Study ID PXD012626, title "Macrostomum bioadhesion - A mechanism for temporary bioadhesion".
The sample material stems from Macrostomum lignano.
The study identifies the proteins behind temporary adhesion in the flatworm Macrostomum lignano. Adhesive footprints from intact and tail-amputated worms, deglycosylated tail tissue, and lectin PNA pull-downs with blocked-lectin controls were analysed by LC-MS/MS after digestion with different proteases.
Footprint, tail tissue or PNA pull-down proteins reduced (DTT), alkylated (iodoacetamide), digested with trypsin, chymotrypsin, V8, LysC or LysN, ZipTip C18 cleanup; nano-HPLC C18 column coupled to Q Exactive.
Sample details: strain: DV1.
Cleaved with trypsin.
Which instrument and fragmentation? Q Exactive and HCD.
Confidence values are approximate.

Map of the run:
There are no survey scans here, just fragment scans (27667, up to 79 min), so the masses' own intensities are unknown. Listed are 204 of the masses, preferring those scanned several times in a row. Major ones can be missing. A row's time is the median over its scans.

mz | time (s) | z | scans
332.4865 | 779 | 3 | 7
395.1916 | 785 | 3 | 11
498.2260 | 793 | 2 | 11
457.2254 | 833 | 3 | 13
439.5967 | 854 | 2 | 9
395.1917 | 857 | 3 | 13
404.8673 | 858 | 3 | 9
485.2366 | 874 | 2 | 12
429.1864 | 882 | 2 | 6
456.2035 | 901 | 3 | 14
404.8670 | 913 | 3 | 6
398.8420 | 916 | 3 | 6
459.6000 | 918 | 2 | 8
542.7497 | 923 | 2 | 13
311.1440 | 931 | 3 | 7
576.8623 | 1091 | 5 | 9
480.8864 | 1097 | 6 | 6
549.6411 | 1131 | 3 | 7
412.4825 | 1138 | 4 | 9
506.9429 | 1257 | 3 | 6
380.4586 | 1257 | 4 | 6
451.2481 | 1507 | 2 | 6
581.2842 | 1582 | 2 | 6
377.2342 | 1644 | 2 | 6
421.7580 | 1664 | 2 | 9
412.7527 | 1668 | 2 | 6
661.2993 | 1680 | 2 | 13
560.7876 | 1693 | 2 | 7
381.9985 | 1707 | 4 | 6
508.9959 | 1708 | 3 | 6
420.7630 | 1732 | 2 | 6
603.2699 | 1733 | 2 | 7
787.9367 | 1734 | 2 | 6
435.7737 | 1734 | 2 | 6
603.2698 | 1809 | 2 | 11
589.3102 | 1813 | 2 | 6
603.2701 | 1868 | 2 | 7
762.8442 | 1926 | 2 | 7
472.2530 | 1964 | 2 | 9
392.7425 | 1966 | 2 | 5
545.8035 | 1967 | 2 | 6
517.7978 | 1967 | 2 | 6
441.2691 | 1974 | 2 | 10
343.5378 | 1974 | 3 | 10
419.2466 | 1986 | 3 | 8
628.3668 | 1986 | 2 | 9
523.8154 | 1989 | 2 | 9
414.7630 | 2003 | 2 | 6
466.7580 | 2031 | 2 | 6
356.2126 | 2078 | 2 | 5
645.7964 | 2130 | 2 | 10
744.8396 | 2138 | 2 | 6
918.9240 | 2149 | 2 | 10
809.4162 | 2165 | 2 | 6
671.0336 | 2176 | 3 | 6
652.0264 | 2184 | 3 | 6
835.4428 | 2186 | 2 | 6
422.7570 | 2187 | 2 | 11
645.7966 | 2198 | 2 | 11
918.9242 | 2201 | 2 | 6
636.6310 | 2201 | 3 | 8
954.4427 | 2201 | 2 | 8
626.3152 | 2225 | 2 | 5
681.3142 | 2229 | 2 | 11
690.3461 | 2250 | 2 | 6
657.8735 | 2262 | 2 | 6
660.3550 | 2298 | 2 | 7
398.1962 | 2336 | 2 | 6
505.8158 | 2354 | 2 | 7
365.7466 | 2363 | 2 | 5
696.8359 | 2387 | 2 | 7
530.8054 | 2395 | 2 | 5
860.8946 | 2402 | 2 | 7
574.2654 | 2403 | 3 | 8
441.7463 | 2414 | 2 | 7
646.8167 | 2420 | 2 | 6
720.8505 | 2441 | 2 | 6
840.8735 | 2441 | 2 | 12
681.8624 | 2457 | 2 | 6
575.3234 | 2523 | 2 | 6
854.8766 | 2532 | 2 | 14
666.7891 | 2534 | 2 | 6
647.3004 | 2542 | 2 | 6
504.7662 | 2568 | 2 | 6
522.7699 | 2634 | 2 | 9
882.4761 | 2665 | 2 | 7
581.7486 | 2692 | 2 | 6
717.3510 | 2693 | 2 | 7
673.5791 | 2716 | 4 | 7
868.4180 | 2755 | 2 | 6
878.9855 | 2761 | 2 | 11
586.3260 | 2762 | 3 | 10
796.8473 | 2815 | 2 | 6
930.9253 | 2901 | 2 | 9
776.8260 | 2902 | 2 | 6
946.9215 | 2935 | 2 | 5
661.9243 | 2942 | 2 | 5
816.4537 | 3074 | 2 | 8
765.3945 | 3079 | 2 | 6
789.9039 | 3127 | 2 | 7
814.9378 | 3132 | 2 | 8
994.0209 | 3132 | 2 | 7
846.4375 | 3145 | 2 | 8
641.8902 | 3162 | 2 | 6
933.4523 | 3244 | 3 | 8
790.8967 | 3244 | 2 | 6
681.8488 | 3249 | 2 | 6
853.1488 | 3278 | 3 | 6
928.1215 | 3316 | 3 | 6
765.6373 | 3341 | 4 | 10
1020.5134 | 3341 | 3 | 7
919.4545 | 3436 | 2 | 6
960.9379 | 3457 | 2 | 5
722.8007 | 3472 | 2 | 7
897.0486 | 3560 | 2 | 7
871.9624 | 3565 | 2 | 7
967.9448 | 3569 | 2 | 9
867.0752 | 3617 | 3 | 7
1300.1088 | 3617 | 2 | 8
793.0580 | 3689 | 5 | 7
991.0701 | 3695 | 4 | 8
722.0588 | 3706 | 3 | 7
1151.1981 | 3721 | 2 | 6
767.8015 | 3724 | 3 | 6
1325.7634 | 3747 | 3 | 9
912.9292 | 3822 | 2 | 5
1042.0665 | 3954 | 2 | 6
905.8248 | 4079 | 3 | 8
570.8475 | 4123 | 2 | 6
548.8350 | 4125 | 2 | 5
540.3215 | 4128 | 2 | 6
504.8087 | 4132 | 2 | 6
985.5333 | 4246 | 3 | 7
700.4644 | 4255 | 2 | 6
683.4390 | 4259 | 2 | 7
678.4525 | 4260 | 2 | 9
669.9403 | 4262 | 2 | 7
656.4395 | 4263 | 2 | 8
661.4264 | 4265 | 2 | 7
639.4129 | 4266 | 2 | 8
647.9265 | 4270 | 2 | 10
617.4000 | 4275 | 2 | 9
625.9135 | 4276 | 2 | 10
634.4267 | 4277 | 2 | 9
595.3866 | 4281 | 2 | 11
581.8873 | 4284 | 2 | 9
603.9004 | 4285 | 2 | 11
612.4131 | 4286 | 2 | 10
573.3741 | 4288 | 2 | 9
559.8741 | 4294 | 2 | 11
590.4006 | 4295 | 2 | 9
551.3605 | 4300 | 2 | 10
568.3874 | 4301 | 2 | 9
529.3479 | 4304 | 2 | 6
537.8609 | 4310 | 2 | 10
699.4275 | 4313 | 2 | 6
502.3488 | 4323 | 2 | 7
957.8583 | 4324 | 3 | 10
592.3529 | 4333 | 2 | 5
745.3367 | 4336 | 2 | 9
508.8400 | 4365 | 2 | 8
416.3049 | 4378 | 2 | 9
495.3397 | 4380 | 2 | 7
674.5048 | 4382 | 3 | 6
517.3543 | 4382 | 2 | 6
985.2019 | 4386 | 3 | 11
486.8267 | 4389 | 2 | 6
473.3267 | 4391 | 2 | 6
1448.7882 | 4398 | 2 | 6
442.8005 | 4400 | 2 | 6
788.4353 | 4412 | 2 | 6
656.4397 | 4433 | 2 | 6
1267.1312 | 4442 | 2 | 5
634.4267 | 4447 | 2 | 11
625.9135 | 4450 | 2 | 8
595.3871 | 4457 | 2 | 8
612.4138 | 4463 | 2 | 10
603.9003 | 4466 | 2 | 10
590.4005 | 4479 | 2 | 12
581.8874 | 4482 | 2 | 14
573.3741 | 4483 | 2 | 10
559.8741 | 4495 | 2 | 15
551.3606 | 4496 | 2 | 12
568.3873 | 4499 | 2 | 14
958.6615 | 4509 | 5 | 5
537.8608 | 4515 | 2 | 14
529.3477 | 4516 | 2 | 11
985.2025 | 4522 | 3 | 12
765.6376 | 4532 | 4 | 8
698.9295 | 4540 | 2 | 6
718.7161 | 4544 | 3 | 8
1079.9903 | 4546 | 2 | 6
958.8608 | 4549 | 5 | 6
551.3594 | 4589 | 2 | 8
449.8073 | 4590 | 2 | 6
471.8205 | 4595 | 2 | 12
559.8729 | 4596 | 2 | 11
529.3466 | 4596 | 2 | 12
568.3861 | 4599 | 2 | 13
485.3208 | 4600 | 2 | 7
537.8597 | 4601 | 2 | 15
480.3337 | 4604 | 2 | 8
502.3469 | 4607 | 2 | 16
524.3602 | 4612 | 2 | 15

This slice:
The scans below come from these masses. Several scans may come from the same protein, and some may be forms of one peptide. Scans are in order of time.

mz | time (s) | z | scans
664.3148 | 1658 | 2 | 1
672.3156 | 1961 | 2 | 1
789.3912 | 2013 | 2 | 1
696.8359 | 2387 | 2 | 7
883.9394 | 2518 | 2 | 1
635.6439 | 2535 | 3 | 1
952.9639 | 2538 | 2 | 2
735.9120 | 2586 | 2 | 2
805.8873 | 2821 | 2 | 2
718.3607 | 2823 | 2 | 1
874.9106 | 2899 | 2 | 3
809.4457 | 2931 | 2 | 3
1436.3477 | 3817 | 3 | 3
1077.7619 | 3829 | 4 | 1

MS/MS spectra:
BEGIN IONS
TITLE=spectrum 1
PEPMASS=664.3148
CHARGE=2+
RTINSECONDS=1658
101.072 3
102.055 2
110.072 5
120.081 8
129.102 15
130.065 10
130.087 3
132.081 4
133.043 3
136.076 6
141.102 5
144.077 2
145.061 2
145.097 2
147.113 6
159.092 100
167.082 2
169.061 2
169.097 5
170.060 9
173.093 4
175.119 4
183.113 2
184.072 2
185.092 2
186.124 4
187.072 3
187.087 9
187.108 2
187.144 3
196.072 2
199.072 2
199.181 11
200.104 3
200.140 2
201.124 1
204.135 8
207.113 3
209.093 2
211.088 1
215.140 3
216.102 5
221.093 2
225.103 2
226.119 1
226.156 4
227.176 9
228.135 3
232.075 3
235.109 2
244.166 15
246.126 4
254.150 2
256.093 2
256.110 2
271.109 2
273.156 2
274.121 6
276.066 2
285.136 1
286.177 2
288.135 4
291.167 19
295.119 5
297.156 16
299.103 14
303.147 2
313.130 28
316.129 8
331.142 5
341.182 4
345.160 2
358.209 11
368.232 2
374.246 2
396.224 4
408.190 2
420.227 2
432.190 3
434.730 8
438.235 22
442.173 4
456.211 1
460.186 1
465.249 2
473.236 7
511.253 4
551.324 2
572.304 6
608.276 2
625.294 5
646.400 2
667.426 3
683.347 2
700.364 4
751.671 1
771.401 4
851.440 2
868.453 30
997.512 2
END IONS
Matched peaks: y1 (147.113), y2 (244.166), y3 (358.209), y4 (473.236), y5 (572.304), y6 (700.364), y7 (771.401), y8 (868.453), y8^2 (434.730), b2 (145.061), b3 (331.142), b4 (460.186), y1-H2O (129.102), y1-NH3 (130.087), y2-H2O (226.156), y3-NH3 (341.182), y4-NH3 (456.211), b3-H2O (313.130), b4-H2O (442.173), a3 (303.147), a4 (432.190), internal PA-CO (141.102), internal PA (169.097), internal AQ (200.104), internal QV-CO (200.140), internal QV (228.135), internal SW-CO (246.126), internal SW-H2O (256.110), internal SW (274.121), internal WE-CO (288.135), internal PAQ (297.156), internal WE (316.129), internal PAQV (396.224), internal PAQVD (511.253), internal PAQVDN (625.294), Q immonium (101.072), E immonium (102.055), W immonium (159.092)
Shortlist:
1. GSWEPAQVDNPK | 0.99
Source protein: Calnexin (BOX15_Mlig033895g1, A0A267H5K1)

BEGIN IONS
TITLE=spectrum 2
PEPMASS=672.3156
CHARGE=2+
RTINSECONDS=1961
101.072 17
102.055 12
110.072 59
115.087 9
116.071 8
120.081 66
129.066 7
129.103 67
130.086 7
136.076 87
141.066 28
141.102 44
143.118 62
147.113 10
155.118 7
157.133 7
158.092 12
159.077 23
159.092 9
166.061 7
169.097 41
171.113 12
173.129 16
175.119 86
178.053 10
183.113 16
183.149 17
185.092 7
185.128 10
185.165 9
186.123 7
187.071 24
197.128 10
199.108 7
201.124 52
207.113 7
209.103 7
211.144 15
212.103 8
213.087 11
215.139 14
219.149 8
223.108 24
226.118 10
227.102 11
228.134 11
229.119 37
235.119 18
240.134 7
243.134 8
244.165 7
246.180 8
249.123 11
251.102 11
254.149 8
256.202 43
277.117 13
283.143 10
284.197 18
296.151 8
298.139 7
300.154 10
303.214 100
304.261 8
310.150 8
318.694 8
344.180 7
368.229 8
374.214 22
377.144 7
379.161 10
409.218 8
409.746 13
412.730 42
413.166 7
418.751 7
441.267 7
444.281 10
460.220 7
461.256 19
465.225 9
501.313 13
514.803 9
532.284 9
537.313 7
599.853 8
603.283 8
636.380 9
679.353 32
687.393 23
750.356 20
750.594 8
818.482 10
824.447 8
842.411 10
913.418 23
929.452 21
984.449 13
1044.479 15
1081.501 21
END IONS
Matched peaks: y1 (175.119), y2 (303.214), y4 (532.284), y5 (679.353), y6 (842.411), y7 (929.452), y7^2 (465.225), y8 (1044.479), b2 (187.071), b3 (300.154), y1-NH3 (158.092), a2 (159.077), internal FND (377.144), F immonium (120.081), Y immonium (136.076)
Shortlist:
1. ADLDSYFNDKR | 0.99
Source protein: Calnexin (BOX15_Mlig033895g1, A0A267H5K1)

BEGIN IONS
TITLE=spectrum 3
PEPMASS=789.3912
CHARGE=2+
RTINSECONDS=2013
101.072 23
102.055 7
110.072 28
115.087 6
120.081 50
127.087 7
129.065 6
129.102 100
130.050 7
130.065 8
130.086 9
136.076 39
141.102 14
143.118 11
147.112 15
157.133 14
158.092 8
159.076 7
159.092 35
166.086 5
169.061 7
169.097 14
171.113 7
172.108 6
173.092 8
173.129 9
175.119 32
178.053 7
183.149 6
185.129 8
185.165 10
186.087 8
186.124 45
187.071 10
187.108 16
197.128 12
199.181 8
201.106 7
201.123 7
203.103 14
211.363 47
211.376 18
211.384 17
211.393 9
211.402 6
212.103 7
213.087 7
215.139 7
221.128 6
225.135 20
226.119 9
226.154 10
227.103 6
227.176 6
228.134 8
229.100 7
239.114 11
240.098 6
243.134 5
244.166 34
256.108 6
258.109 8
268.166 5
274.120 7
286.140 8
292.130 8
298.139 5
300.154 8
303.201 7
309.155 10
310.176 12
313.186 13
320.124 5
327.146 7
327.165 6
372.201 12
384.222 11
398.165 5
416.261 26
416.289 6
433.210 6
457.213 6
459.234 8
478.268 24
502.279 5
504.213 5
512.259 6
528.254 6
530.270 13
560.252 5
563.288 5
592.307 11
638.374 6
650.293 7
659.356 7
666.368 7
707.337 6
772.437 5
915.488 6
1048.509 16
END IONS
Matched peaks: y1 (147.112), y2 (310.176), y4 (478.268), y5 (592.307), y6 (707.337), y9 (1048.509), b2 (186.124), b3 (372.201), b4 (459.234), b5 (530.270), y1-H2O (129.102), y1-NH3 (130.086), b2-NH3 (169.097), b5-H2O (512.259), a5 (502.279), internal DNPA (398.165), internal PMID (457.213), Y immonium (136.076), W immonium (159.092)
Shortlist:
1. GKWSAPMIDNPAYK | 0.99
Source protein: Calnexin (BOX15_Mlig033895g1, A0A267H5K1)

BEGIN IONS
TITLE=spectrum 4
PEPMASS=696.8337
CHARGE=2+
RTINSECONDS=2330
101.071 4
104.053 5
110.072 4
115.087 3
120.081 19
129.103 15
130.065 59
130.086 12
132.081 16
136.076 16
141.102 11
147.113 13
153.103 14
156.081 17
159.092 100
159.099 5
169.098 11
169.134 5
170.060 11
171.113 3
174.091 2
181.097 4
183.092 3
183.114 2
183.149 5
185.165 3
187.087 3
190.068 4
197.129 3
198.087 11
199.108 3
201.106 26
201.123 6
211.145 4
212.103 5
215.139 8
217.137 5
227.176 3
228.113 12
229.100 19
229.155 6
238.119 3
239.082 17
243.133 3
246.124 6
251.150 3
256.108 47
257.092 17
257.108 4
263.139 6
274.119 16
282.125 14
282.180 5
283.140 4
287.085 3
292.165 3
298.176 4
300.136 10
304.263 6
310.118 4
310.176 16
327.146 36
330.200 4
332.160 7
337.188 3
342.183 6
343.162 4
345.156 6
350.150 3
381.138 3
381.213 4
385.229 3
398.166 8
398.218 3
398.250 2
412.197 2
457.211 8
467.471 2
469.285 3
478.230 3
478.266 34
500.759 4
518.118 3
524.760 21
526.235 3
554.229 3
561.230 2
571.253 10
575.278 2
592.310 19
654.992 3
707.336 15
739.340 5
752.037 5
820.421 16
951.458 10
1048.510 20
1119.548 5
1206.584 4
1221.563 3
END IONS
Relative to scan 3, this peptide measures about 185.12 Da lighter. Shared peaks include that scan's y1, y2, y4, y5, y6 and y9. Shifted by that mass: scan 3's b4 to 274.119 (b2 here), b5 to 345.156 (b3 here).
Matched peaks: y1 (147.113), y2 (310.176), y3 (381.213), y4 (478.266), y5 (592.310), y6 (707.336), y7 (820.421), y8 (951.458), y9 (1048.510), y9^2 (524.760), y10 (1119.548), y11 (1206.584), b2 (274.119), b3 (345.156), y1-H2O (129.103), y1-NH3 (130.086), y2-H2O (292.165), y5-NH3 (575.278), b2-H2O (256.108), b3-H2O (327.146), a2 (246.124), internal AP-CO (141.102), internal AP (169.098), internal PM-CO (201.106), internal NP (212.103), internal PM (229.100), internal NPA (283.140), internal APM (300.136), internal PAY (332.160), internal PMI (342.183), internal IDN (343.162), internal DNPA (398.166), internal PMID (457.211), internal PMIDN (571.253), M immonium (104.053), Y immonium (136.076), W immonium (159.092)
Shortlist:
1. WSAPMIDNPAYK | 0.99
Source protein: Calnexin (BOX15_Mlig033895g1, A0A267H5K1)

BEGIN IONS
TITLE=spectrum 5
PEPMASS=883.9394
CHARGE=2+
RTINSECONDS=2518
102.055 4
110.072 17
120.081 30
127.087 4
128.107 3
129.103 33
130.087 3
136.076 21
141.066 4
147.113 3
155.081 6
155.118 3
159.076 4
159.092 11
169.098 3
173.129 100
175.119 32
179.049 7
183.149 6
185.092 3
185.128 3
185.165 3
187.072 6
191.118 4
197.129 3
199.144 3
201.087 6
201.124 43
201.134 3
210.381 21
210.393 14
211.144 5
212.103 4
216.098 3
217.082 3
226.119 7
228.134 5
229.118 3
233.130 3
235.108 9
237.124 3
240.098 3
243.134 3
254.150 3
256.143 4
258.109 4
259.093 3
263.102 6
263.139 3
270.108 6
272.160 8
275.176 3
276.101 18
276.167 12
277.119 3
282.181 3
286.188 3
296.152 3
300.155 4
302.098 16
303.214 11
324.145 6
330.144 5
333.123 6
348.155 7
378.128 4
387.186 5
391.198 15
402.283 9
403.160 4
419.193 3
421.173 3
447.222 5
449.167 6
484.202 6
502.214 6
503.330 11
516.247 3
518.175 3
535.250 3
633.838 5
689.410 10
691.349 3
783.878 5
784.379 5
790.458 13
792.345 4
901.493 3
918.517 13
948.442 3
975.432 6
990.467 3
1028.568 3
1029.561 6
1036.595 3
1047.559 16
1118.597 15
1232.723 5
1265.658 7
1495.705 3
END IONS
Matched peaks: y1 (175.119), y2 (303.214), y3 (402.283), y4 (503.330), y5 (689.410), y6 (790.458), y7 (918.517), y8 (1047.559), y9 (1118.597), y10 (1265.658), y13^2 (783.878), b2 (201.124), b3 (272.160), b4 (387.186), b5 (502.214), y2-NH3 (286.188), y7-NH3 (901.493), b3-H2O (254.150), b5-H2O (484.202), a2 (173.129), internal AD-CO (159.076), internal LA (185.128), internal AD (187.072), internal AE (201.087), internal DF-CO (235.108), internal EQ-H2O (240.098), internal EQ (258.109), internal DF (263.102), internal LAD (300.155), internal ADD (302.098), internal FAE-H2O (330.144), internal FAE (348.155), internal DDF (378.128), internal ADDF (449.167), E immonium (102.055), F immonium (120.081), W immonium (159.092), y13^2 iso1 (784.379)
Shortlist:
1. SLADDFAEQTWTVKR | 0.99
Source protein: Calnexin (BOX15_Mlig033895g1, A0A267H5K1)

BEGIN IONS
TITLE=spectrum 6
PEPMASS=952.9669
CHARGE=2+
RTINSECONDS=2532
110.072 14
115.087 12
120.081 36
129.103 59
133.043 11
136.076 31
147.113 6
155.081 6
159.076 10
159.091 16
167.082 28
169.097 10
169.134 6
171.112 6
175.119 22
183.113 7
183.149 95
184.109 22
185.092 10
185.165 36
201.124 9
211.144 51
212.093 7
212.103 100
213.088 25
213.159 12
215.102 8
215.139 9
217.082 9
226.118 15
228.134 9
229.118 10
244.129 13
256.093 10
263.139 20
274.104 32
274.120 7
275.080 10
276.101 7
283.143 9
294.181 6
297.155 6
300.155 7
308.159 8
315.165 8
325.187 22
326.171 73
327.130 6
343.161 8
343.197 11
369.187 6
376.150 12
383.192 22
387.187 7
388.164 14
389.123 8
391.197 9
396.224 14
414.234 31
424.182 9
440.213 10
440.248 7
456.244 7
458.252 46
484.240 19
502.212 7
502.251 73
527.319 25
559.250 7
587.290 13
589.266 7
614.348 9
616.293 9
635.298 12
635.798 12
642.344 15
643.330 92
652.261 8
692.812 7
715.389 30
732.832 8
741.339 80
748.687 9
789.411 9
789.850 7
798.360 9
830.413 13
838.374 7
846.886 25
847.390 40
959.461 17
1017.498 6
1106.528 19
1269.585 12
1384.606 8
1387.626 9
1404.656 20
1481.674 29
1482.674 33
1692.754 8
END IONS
Matched peaks: y1 (175.119), y3 (458.252), y4 (587.290), y5 (715.389), y6 (830.413), y7 (959.461), y8 (1106.528), y9 (1269.585), y9^2 (635.298), y10 (1384.606), y10^2 (692.812), y11 (1481.674), y11^2 (741.339), y12^2 (798.360), y13 (1692.754), y13^2 (846.886), b2 (213.159), y11-NH3^2 (732.832), y12-NH3^2 (789.850), y13-NH3^2 (838.374), a2 (185.165), internal IPN (325.187), internal NPD (327.130), internal PDY (376.150), internal PNPD (424.182), internal EDKE (502.212), internal PDYFE (652.261), F immonium (120.081), Y immonium (136.076), W immonium (159.091), y9^2 iso1 (635.798), y13^2 iso1 (847.390), y11 iso1 (1482.674)
Shortlist:
1. VIPNPDYFEDKEPWR | 0.99
Source protein: Calnexin (BOX15_Mlig033895g1, A0A267H5K1)

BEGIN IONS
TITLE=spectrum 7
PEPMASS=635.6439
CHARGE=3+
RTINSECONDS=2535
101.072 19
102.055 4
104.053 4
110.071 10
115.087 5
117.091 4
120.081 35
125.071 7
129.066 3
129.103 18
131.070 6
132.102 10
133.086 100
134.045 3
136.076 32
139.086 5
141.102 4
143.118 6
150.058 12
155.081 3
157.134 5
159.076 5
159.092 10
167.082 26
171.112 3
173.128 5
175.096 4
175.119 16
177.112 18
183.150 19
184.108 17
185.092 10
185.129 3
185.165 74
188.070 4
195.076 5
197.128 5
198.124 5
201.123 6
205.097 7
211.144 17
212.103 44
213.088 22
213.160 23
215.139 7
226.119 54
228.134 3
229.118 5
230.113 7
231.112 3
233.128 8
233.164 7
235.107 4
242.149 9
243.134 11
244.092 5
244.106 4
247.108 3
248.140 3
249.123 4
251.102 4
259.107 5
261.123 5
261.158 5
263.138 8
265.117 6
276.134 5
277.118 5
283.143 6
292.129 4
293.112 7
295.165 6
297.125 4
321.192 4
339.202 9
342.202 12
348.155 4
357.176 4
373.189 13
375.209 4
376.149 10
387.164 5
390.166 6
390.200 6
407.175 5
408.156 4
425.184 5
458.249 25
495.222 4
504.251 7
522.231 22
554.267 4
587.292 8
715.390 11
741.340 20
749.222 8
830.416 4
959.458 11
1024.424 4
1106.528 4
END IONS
The same neutral mass as scan 6, in a different charge state and at about the same time. Shared peaks include scan 6's y1, y3, y4, y5, y6, y7, y8 and y11^2.
Matched peaks: y1 (175.119), y3 (458.249), y4 (587.292), y5 (715.390), y6 (830.416), y7 (959.458), y8 (1106.528), y11^2 (741.340), b2 (213.160), a2 (185.165), internal PDY (376.149), E immonium (102.055), F immonium (120.081), Y immonium (136.076), W immonium (159.092)
Shortlist:
1. VIPNPDYFEDKEPWR | 0.99
Source protein: Calnexin (BOX15_Mlig033895g1, A0A267H5K1)

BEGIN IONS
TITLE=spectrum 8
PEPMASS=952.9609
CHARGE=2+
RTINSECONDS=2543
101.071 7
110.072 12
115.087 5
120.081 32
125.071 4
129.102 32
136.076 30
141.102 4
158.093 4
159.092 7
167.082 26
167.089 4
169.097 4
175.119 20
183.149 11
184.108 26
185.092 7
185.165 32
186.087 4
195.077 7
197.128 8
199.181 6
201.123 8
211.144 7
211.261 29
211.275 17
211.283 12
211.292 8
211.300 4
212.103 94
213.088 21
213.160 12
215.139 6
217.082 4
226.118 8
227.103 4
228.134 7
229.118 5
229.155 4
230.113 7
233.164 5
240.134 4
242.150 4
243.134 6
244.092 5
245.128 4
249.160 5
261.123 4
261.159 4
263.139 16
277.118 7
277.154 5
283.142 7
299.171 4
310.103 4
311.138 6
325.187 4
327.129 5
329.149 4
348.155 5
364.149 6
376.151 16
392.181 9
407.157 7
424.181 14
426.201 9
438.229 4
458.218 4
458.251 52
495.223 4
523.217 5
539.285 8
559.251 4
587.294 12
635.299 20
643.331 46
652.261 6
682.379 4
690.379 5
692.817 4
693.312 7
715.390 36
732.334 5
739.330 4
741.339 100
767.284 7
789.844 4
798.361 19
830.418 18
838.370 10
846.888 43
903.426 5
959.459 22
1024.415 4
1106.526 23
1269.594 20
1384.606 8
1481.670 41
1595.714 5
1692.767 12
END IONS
The same neutral mass as scan 7, at another charge and at about the same time. Recurring here: scan 7's y1, y3, y4, y5, y6, y7, y8 and y11^2.
Matched peaks: y1 (175.119), y3 (458.251), y4 (587.294), y5 (715.390), y6 (830.418), y7 (959.459), y8 (1106.526), y9 (1269.594), y9^2 (635.299), y10 (1384.606), y10^2 (692.817), y11 (1481.670), y11^2 (741.339), y12 (1595.714), y12^2 (798.361), y13 (1692.767), y13^2 (846.888), y14^2 (903.426), b2 (213.160), y1-NH3 (158.093), y11-H2O^2 (732.334), y12-NH3^2 (789.844), y13-NH3^2 (838.370), a2 (185.165), internal IP-CO (183.149), internal PN-CO (184.108), internal PD-CO (185.092), internal IP (211.144), internal PN (212.103), internal PD (213.088), internal EP (227.103), internal FE (277.118), internal YF-CO (283.142), internal YF (311.138), internal IPN (325.187), internal NPD (327.129), internal PDY (376.151), internal PNPD (424.181), internal PDYF (523.217), internal PDYFE (652.261), internal PDYFED (767.284), F immonium (120.081), Y immonium (136.076), W immonium (159.092)
Shortlist:
1. VIPNPDYFEDKEPWR | 0.99
Source protein: Calnexin (BOX15_Mlig033895g1, A0A267H5K1)

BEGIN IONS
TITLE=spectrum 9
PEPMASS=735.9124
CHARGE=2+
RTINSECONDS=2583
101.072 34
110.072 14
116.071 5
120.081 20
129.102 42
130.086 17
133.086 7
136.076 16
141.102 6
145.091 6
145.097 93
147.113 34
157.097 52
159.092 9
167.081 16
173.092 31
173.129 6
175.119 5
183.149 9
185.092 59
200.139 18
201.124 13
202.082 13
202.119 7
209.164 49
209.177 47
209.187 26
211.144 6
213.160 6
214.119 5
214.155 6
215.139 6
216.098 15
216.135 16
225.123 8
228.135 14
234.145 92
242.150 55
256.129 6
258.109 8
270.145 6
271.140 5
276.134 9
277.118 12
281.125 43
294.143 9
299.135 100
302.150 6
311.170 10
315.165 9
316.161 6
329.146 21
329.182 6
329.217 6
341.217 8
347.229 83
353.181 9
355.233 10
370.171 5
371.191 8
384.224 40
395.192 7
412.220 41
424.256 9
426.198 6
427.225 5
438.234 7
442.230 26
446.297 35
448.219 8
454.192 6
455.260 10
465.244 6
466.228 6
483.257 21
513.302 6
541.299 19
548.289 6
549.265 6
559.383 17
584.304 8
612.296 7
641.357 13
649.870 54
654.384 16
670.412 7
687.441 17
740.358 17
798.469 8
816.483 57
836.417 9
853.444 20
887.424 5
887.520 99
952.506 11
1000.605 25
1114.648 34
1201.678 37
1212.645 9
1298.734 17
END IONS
Matched peaks: y1 (147.113), y2 (234.145), y3 (347.229), y4 (446.297), y5 (559.383), y6 (687.441), y7 (816.483), y8 (887.520), y9 (1000.605), y10 (1114.648), y11 (1201.678), y12 (1298.734), y12^2 (649.870), b2 (173.092), b3 (270.145), b6 (584.304), y1-H2O (129.102), y1-NH3 (130.086), y2-H2O (216.135), y3-H2O (329.217), y6-NH3 (670.412), y7-H2O (798.469), y12-NH3^2 (641.357), b5-NH3 (454.192), a2 (145.097), a3 (242.150), internal PS-CO (157.097), internal PS-H2O (167.081), internal LS-CO (173.129), internal PS (185.092), internal NL-CO (200.139), internal LS (201.124), internal SN (202.082), internal LV (213.160), internal NL (228.135), internal APS (256.129), internal EQ (258.109), internal PSN-H2O (281.125), internal PSN (299.135), internal SNL (315.165), internal AEQ (329.146), internal QLV (341.217), internal EQL-H2O (353.181), internal APSN (370.171), internal EQL (371.191), internal PSNL (412.220), internal LAEQ (442.230), internal PSNLA (483.257), internal PSNLAE (612.296), Q immonium (101.072)
Shortlist:
1. TAPSNLAEQLVLSK | 0.99
Source protein: Calnexin (BOX15_Mlig033895g1, A0A267H5K1)

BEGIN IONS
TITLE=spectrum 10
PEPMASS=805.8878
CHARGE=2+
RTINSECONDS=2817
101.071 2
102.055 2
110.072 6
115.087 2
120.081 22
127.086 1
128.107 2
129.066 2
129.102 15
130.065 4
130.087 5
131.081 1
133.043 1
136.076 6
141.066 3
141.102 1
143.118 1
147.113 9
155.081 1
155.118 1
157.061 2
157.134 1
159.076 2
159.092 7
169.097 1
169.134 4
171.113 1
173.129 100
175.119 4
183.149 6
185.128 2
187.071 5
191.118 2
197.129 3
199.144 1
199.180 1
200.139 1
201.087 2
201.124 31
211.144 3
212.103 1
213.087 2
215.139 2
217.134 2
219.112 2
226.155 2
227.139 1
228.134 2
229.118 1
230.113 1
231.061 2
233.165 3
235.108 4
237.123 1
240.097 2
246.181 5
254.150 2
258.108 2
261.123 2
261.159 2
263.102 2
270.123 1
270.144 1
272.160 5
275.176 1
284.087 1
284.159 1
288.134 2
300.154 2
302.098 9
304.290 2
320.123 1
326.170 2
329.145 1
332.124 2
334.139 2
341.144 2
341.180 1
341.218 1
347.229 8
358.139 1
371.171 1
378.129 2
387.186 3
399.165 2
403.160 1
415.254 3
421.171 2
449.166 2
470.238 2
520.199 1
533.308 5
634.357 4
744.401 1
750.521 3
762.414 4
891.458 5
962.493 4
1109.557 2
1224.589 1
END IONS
Relative to scan 5, this peptide measures about 156.10 Da lighter. Shared peaks include scan 5's b2, b3 and b4. Moved by the same mass: that scan's y2 to 147.113 (y1 here), y3 to 246.181 (y2 here), y4 to 347.229 (y3 here), y5 to 533.308 (y4 here), y6 to 634.357 (y5 here).
Matched peaks: y1 (147.113), y2 (246.181), y3 (347.229), y4 (533.308), y5 (634.357), y6 (762.414), y7 (891.458), y8 (962.493), y9 (1109.557), y10 (1224.589), b2 (201.124), b3 (272.160), b4 (387.186), y1-H2O (129.102), y1-NH3 (130.087), y6-H2O (744.401), b3-H2O (254.150), a2 (173.129), internal LA-CO (157.134), internal AD-CO (159.076), internal LA (185.128), internal AD (187.071), internal FA-CO (191.118), internal AE (201.087), internal QT-H2O (212.103), internal FA (219.112), internal QT (230.113), internal DD (231.061), internal DF-CO (235.108), internal EQ-H2O (240.097), internal EQ (258.108), internal DF (263.102), internal TW-H2O (270.123), internal TW (288.134), internal LAD (300.154), internal ADD (302.098), internal AEQ (329.145), internal DFA (334.139), internal DDF (378.129), internal ADDF (449.166), Q immonium (101.071), E immonium (102.055), F immonium (120.081), W immonium (159.092)
Shortlist:
1. SLADDFAEQTWTVK | 0.99
Source protein: Calnexin (BOX15_Mlig033895g1, A0A267H5K1)

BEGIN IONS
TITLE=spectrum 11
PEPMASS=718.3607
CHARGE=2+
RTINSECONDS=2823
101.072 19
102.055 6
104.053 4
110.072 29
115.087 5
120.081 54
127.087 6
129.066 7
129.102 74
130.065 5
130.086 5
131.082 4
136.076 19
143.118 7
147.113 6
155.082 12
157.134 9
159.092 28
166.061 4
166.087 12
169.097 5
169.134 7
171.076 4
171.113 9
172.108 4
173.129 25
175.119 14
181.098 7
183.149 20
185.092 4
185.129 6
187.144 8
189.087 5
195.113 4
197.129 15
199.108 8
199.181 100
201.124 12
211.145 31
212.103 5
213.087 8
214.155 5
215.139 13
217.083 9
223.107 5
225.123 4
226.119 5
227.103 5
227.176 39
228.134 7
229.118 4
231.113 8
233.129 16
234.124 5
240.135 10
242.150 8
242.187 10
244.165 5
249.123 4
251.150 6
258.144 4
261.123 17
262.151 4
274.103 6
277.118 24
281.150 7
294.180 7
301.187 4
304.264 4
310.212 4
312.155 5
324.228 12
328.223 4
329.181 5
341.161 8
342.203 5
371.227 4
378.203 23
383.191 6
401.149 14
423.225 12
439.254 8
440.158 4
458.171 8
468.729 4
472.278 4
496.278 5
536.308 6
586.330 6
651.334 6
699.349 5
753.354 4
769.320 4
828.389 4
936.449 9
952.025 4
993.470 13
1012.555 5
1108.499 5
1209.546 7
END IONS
Matched peaks: y1 (166.087), y3 (423.225), y4 (536.308), y5 (651.334), y8 (936.449), y8^2 (468.729), y9 (993.470), y10 (1108.499), y11 (1209.546), b2 (227.176), b3 (328.223), y2-H2O (277.118), b3-H2O (310.212), a2 (199.181), internal GPG (212.103), internal TDG (274.103), internal LKE (371.227), internal PGMD (401.149), E immonium (102.055), M immonium (104.053), F immonium (120.081)
Shortlist:
1. LLTDGPGMDLKEF | 0.99
Source protein: Calnexin (BOX15_Mlig033895g1, A0A267H5K1)

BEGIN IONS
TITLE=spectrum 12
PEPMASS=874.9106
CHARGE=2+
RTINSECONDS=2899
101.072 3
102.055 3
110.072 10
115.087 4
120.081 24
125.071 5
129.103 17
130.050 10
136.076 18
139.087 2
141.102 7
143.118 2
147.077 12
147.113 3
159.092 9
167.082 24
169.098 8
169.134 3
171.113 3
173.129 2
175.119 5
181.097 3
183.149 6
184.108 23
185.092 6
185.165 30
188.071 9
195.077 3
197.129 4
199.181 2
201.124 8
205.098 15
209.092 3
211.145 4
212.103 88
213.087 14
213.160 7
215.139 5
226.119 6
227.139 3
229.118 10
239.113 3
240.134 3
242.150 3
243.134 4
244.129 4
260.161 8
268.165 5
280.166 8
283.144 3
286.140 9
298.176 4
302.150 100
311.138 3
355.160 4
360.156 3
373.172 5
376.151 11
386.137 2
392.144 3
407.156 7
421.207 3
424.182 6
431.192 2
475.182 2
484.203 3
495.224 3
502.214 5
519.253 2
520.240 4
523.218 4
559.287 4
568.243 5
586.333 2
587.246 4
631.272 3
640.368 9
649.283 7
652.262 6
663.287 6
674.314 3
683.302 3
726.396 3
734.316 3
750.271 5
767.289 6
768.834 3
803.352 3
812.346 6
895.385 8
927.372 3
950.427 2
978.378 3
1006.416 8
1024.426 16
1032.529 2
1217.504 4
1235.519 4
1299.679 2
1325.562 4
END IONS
Against scan 8, this peptide measures about 156.10 Da lighter. The peaks in common include that scan's b2. Shifted by that mass: scan 8's y3 to 302.150 (y2 here), y4 to 431.192 (y3 here), y5 to 559.287 (y4 here), y6 to 674.314 (y5 here), y7 to 803.352 (y6 here).
Matched peaks: y1 (205.098), y2 (302.150), y3 (431.192), y4 (559.287), y5 (674.314), y6 (803.352), y7 (950.427), y10 (1325.562), y10^2 (663.287), y12^2 (768.834), b2 (213.160), a2 (185.165), internal EDK-H2O (355.160), internal EDK (373.172), internal PDY (376.151), internal FED (392.144), internal PNPD (424.182), internal EDKE (502.214), internal FEDK (520.240), internal PDYF (523.218), internal PNPDY (587.246), internal PDYFE (652.262), internal PNPDYF (734.316), internal PDYFED (767.289), E immonium (102.055), F immonium (120.081), Y immonium (136.076), W immonium (159.092)
Shortlist:
1. VIPNPDYFEDKEPW | 0.99
Source protein: Calnexin (BOX15_Mlig033895g1, A0A267H5K1)

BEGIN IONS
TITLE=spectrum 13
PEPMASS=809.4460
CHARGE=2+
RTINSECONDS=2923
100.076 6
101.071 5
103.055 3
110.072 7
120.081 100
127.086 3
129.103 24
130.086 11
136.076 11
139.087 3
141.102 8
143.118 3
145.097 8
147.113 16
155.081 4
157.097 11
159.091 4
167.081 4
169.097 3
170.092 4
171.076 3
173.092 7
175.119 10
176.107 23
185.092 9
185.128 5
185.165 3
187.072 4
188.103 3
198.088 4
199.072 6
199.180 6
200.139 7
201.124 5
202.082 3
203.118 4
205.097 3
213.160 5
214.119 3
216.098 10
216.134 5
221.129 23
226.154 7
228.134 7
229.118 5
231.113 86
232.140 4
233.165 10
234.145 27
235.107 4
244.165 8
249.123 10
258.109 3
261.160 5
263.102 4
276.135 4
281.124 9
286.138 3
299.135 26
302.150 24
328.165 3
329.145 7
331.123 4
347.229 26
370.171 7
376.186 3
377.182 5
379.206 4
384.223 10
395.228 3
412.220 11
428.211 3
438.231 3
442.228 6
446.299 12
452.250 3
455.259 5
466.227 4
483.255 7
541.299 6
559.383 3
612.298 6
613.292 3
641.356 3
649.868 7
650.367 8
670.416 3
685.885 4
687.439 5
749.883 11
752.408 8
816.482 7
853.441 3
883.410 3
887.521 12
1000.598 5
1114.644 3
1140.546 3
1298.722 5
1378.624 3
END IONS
Relative to scan 9, this peptide measures about 147.07 Da heavier. The peaks in common include scan 9's y5, y6, y7, y8, y9, y10, y12 and y12^2.
Matched peaks: y1 (147.113), y2 (234.145), y3 (347.229), y4 (446.299), y5 (559.383), y6 (687.439), y7 (816.482), y8 (887.521), y9 (1000.598), y10 (1114.644), y12 (1298.722), y12^2 (649.868), b2 (249.123), y1-H2O (129.103), y1-NH3 (130.086), y2-H2O (216.134), y6-NH3 (670.416), y12-NH3^2 (641.356), b2-H2O (231.113), b3-H2O (302.150), a2 (221.129), internal AP-CO (141.102), internal TA-CO (145.097), internal TA-H2O (155.081), internal PS-CO (157.097), internal PS-H2O (167.081), internal AP (169.097), internal TA (173.092), internal PS (185.092), internal LA (185.128), internal LV-CO (185.165), internal NL-CO (200.139), internal LS (201.124), internal SN (202.082), internal LV (213.160), internal NL (228.134), internal EQ (258.109), internal PSN-H2O (281.124), internal PSN (299.135), internal AEQ (329.145), internal APSN (370.171), internal PSNL (412.220), internal NLAE (428.211), internal LAEQ (442.228), internal PSNLA (483.255), internal PSNLAE (612.298), Q immonium (101.071), F immonium (120.081), y12^2 iso1 (650.367)
Shortlist:
1. FTAPSNLAEQLVLSK | 0.99
Source protein: Calnexin (BOX15_Mlig033895g1, A0A267H5K1)

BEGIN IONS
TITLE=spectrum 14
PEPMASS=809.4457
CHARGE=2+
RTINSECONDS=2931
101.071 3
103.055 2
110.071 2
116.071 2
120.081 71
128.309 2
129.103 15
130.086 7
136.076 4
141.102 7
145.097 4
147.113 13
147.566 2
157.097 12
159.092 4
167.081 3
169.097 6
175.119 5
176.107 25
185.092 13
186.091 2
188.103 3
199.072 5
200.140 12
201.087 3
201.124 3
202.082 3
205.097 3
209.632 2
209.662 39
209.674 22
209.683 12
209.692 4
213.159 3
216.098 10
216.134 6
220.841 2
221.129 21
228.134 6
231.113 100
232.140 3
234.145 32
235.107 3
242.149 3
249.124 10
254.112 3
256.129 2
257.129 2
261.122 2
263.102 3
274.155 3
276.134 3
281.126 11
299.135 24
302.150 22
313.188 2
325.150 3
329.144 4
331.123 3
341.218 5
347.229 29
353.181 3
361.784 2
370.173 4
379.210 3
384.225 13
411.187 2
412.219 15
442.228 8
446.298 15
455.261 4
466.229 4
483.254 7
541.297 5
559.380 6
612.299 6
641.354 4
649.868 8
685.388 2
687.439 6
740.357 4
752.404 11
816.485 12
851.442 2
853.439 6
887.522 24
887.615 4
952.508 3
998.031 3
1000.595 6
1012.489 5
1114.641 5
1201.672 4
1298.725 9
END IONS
The same precursor as scan 13 and at about the same time. Shared peaks include scan 13's y5, y6, y7, y8, y9, y10, y12 and y12^2.
Matched peaks: y1 (147.113), y2 (234.145), y3 (347.229), y4 (446.298), y5 (559.380), y6 (687.439), y7 (816.485), y8 (887.522), y9 (1000.595), y10 (1114.641), y11 (1201.672), y12 (1298.725), y12^2 (649.868), y13^2 (685.388), b2 (249.124), y1-H2O (129.103), y1-NH3 (130.086), y2-H2O (216.134), y12-NH3^2 (641.354), b2-H2O (231.113), b3-H2O (302.150), a2 (221.129), internal AP-CO (141.102), internal PS-CO (157.097), internal PS-H2O (167.081), internal AP (169.097), internal PS (185.092), internal NL-CO (200.140), internal AE (201.087), internal LS (201.124), internal SN (202.082), internal LV (213.159), internal NL (228.134), internal QL (242.149), internal APS (256.129), internal PSN-H2O (281.126), internal PSN (299.135), internal AEQ (329.144), internal QLV (341.218), internal APSN (370.173), internal PSNL (412.219), internal LAEQ (442.228), internal PSNLA (483.254), internal PSNLAE (612.299), Q immonium (101.071), F immonium (120.081)
Shortlist:
1. FTAPSNLAEQLVLSK | 0.99
Source protein: Calnexin (BOX15_Mlig033895g1, A0A267H5K1)

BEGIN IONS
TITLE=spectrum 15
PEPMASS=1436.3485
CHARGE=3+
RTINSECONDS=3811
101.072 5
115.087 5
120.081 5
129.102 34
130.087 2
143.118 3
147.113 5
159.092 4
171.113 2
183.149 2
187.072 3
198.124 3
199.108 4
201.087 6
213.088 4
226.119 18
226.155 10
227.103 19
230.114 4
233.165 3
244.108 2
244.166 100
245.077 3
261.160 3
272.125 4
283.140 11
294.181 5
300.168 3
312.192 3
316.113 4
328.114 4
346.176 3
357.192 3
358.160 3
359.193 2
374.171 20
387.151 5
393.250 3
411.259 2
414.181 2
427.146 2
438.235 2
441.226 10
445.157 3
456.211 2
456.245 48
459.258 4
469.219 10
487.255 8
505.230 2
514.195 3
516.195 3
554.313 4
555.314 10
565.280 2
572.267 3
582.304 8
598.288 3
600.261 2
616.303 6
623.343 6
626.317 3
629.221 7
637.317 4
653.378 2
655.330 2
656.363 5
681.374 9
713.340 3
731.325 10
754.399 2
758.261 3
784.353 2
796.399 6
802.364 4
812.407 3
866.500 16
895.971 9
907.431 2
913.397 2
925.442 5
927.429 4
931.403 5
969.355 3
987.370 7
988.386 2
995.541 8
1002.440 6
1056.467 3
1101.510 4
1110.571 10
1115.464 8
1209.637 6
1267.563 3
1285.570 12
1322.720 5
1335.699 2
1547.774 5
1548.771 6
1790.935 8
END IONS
Matched peaks: y1 (147.113), y2 (244.166), y3 (359.193), y4 (456.245), y5 (555.314), y6 (656.363), y8 (866.500), y9 (995.541), y10 (1110.571), y11 (1209.637), y12 (1322.720), y16 (1790.935), y16^2 (895.971), b2 (171.113), b6 (626.317), b8 (927.429), b9 (1056.467), b11 (1285.570), y1-H2O (129.102), y1-NH3 (130.087), y2-H2O (226.155), y4-H2O (438.235), b11-H2O (1267.563), a2 (143.118), internal DA (187.072), internal QP-CO (198.124), internal PE-CO (199.108), internal AE (201.087), internal PD (213.088), internal QP (226.119), internal PE (227.103), internal TQ (230.114), internal FI-CO (233.165), internal GW (244.108), internal DE (245.077), internal FI (261.160), internal AEA (272.125), internal PQG (283.140), internal PLT-H2O (294.181), internal PLT (312.192), internal EDA (316.113), internal PDD (328.114), internal GWL (357.192), internal IED (358.160), internal PEF (374.171), internal DAEA (387.151), internal PLTV (411.259), internal MPQG (414.181), internal EDAE (445.157), internal KPDD (456.211), internal PQGW (469.219), internal PEFI (487.255), internal FIED (505.230), internal PDDW (514.195), internal PQGWL (582.304), internal PEFIE (616.303), internal PLTVPD (623.343), internal PDDWD (629.221), internal PQGWLV (681.374), internal PEFIED (731.325), internal PDDWDE (758.261), Q immonium (101.072), F immonium (120.081), W immonium (159.092)
Shortlist:
1. AVKPDDWDETQPEFIEDAEAVMPQGWLVDEPLTVPDPK | 0.90
Source protein: Calnexin (BOX15_Mlig033895g1, A0A267H5K1)

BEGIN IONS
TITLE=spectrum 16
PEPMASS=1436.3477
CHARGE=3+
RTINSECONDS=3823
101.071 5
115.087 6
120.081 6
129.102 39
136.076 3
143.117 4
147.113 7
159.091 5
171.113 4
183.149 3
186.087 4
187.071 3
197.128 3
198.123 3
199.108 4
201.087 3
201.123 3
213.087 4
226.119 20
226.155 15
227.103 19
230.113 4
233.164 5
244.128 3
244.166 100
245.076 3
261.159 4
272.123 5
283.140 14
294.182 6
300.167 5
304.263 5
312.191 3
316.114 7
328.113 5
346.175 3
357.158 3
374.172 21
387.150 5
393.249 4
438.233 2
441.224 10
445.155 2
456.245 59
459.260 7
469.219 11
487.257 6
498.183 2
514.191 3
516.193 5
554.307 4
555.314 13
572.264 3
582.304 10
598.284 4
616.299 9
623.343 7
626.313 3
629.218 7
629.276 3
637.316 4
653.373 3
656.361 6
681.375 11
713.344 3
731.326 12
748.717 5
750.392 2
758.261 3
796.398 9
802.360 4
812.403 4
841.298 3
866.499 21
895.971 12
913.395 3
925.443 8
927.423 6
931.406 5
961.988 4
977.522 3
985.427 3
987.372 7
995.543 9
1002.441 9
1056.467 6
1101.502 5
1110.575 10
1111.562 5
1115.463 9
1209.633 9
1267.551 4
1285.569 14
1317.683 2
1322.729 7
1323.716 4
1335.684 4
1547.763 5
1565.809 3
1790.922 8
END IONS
The same precursor as scan 15 and at about the same time. Recurring here: that scan's y6, y8, y9, y10, y11, y12, y16 and y16^2.
Matched peaks: y1 (147.113), y2 (244.166), y4 (456.245), y5 (555.314), y6 (656.361), y8 (866.499), y9 (995.543), y10 (1110.575), y11 (1209.633), y12 (1322.729), y14 (1565.809), y16 (1790.922), y16^2 (895.971), b2 (171.113), b6 (626.313), b7 (812.403), b8 (927.423), b9 (1056.467), b11 (1285.569), y1-H2O (129.102), y2-H2O (226.155), y4-H2O (438.233), y9-H2O (977.522), b11-H2O (1267.551), a2 (143.117), internal QG (186.087), internal DA (187.071), internal VP (197.128), internal QP-CO (198.123), internal PE-CO (199.108), internal AE (201.087), internal TV (201.123), internal PD (213.087), internal QP (226.119), internal PE (227.103), internal TQ (230.113), internal FI-CO (233.164), internal DE (245.076), internal FI (261.159), internal AEA (272.123), internal PQG (283.140), internal PLT-H2O (294.182), internal PLT (312.191), internal EDA (316.114), internal PDD (328.113), internal MPQ (357.158), internal PEF (374.172), internal DAEA (387.150), internal EDAE (445.155), internal PQGW (469.219), internal PEFI (487.257), internal PDDW (514.191), internal PQGWL (582.304), internal PEFIE (616.299), internal PLTVPD (623.343), internal PDDWD (629.218), internal PQGWLV (681.375), internal PEFIED (731.326), internal PDDWDE (758.261), Q immonium (101.071), F immonium (120.081), W immonium (159.091)
Shortlist:
1. AVKPDDWDETQPEFIEDAEAVMPQGWLVDEPLTVPDPK | 0.90
Source protein: Calnexin (BOX15_Mlig033895g1, A0A267H5K1)

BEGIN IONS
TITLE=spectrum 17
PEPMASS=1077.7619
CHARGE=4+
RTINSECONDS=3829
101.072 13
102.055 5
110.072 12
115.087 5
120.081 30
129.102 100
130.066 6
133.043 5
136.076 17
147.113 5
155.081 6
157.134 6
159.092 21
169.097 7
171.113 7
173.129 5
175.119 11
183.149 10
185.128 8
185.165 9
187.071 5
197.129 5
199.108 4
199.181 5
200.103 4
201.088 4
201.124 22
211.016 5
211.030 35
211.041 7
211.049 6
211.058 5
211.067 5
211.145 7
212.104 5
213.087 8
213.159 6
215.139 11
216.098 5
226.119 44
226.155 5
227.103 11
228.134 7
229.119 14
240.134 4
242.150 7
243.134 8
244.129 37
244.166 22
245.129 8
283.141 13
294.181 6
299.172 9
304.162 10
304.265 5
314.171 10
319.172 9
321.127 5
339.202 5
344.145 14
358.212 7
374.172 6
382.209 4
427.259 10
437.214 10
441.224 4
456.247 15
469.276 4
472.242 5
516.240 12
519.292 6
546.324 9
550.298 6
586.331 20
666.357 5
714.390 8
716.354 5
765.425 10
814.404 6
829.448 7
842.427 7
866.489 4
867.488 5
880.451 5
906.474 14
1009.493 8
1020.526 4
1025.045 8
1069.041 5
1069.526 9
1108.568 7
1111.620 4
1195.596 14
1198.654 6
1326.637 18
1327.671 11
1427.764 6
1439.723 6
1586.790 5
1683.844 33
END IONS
Matched peaks: y1 (147.113), y2 (244.166), y4 (456.247), b2 (171.113), y1-H2O (129.102), y2-H2O (226.155), Q immonium (101.072), E immonium (102.055), F immonium (120.081), W immonium (159.092)
Shortlist:
1. AVKPDDWDETQ(+0.98)PEFIEDAEAVMPQGWLVDEPLTVPDPK | 0.20
2. AVKPDDWDETQPEFIEDAEAVMPQGWLVDEPLTVPDPK picked at isotope +1 | 0.20
3. AVKPDDWDETQPEFIEDAEAVMPQ(+0.98)GWLVDEPLTVPDPK | 0.15
4. something else | 0.45
Source protein: Calnexin (BOX15_Mlig033895g1, A0A267H5K1), if the peptide is right

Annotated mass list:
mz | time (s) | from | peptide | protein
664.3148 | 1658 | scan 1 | GSWEPAQVDNPK | Calnexin (A0A267H5K1)
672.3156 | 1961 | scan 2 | ADLDSYFNDKR | Calnexin (A0A267H5K1)
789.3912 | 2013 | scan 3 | GKWSAPMIDNPAYK | Calnexin (A0A267H5K1)
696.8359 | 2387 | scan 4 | WSAPMIDNPAYK | Calnexin (A0A267H5K1)
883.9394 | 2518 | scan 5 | SLADDFAEQTWTVKR | Calnexin (A0A267H5K1)
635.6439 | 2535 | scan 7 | VIPNPDYFEDKEPWR | Calnexin (A0A267H5K1)
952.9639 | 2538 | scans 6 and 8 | VIPNPDYFEDKEPWR | Calnexin (A0A267H5K1)
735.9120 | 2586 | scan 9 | TAPSNLAEQLVLSK | Calnexin (A0A267H5K1)
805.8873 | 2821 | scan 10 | SLADDFAEQTWTVK | Calnexin (A0A267H5K1)
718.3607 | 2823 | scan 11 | LLTDGPGMDLKEF | Calnexin (A0A267H5K1)
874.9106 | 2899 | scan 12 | VIPNPDYFEDKEPW | Calnexin (A0A267H5K1)
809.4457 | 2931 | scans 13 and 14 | FTAPSNLAEQLVLSK | Calnexin (A0A267H5K1)
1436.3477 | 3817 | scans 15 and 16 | AVKPDDWDETQPEFIEDAEAVMPQGWLVDEPLTVPDPK | Calnexin (A0A267H5K1)
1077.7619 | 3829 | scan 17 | AVKPDDWDETQ(+0.98)PEFIEDAEAVMPQGWLVDEPLTVPDPK (only a guess) | Calnexin (A0A267H5K1), if the peptide is right

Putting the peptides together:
- Scans 1, 2, 3, 4, 5, 6, 7, 8, 9, 10, 11, 12, 13, 14, 15 and 16: 12 peptides of Calnexin (BOX15_Mlig033895g1, A0A267H5K1). These scans cover residues 78-92, 174-186, 231-241, 305-342, 355-366, 388-401, 408-422 and 452-466 of its 606 residues. Scan 17 may belong here too.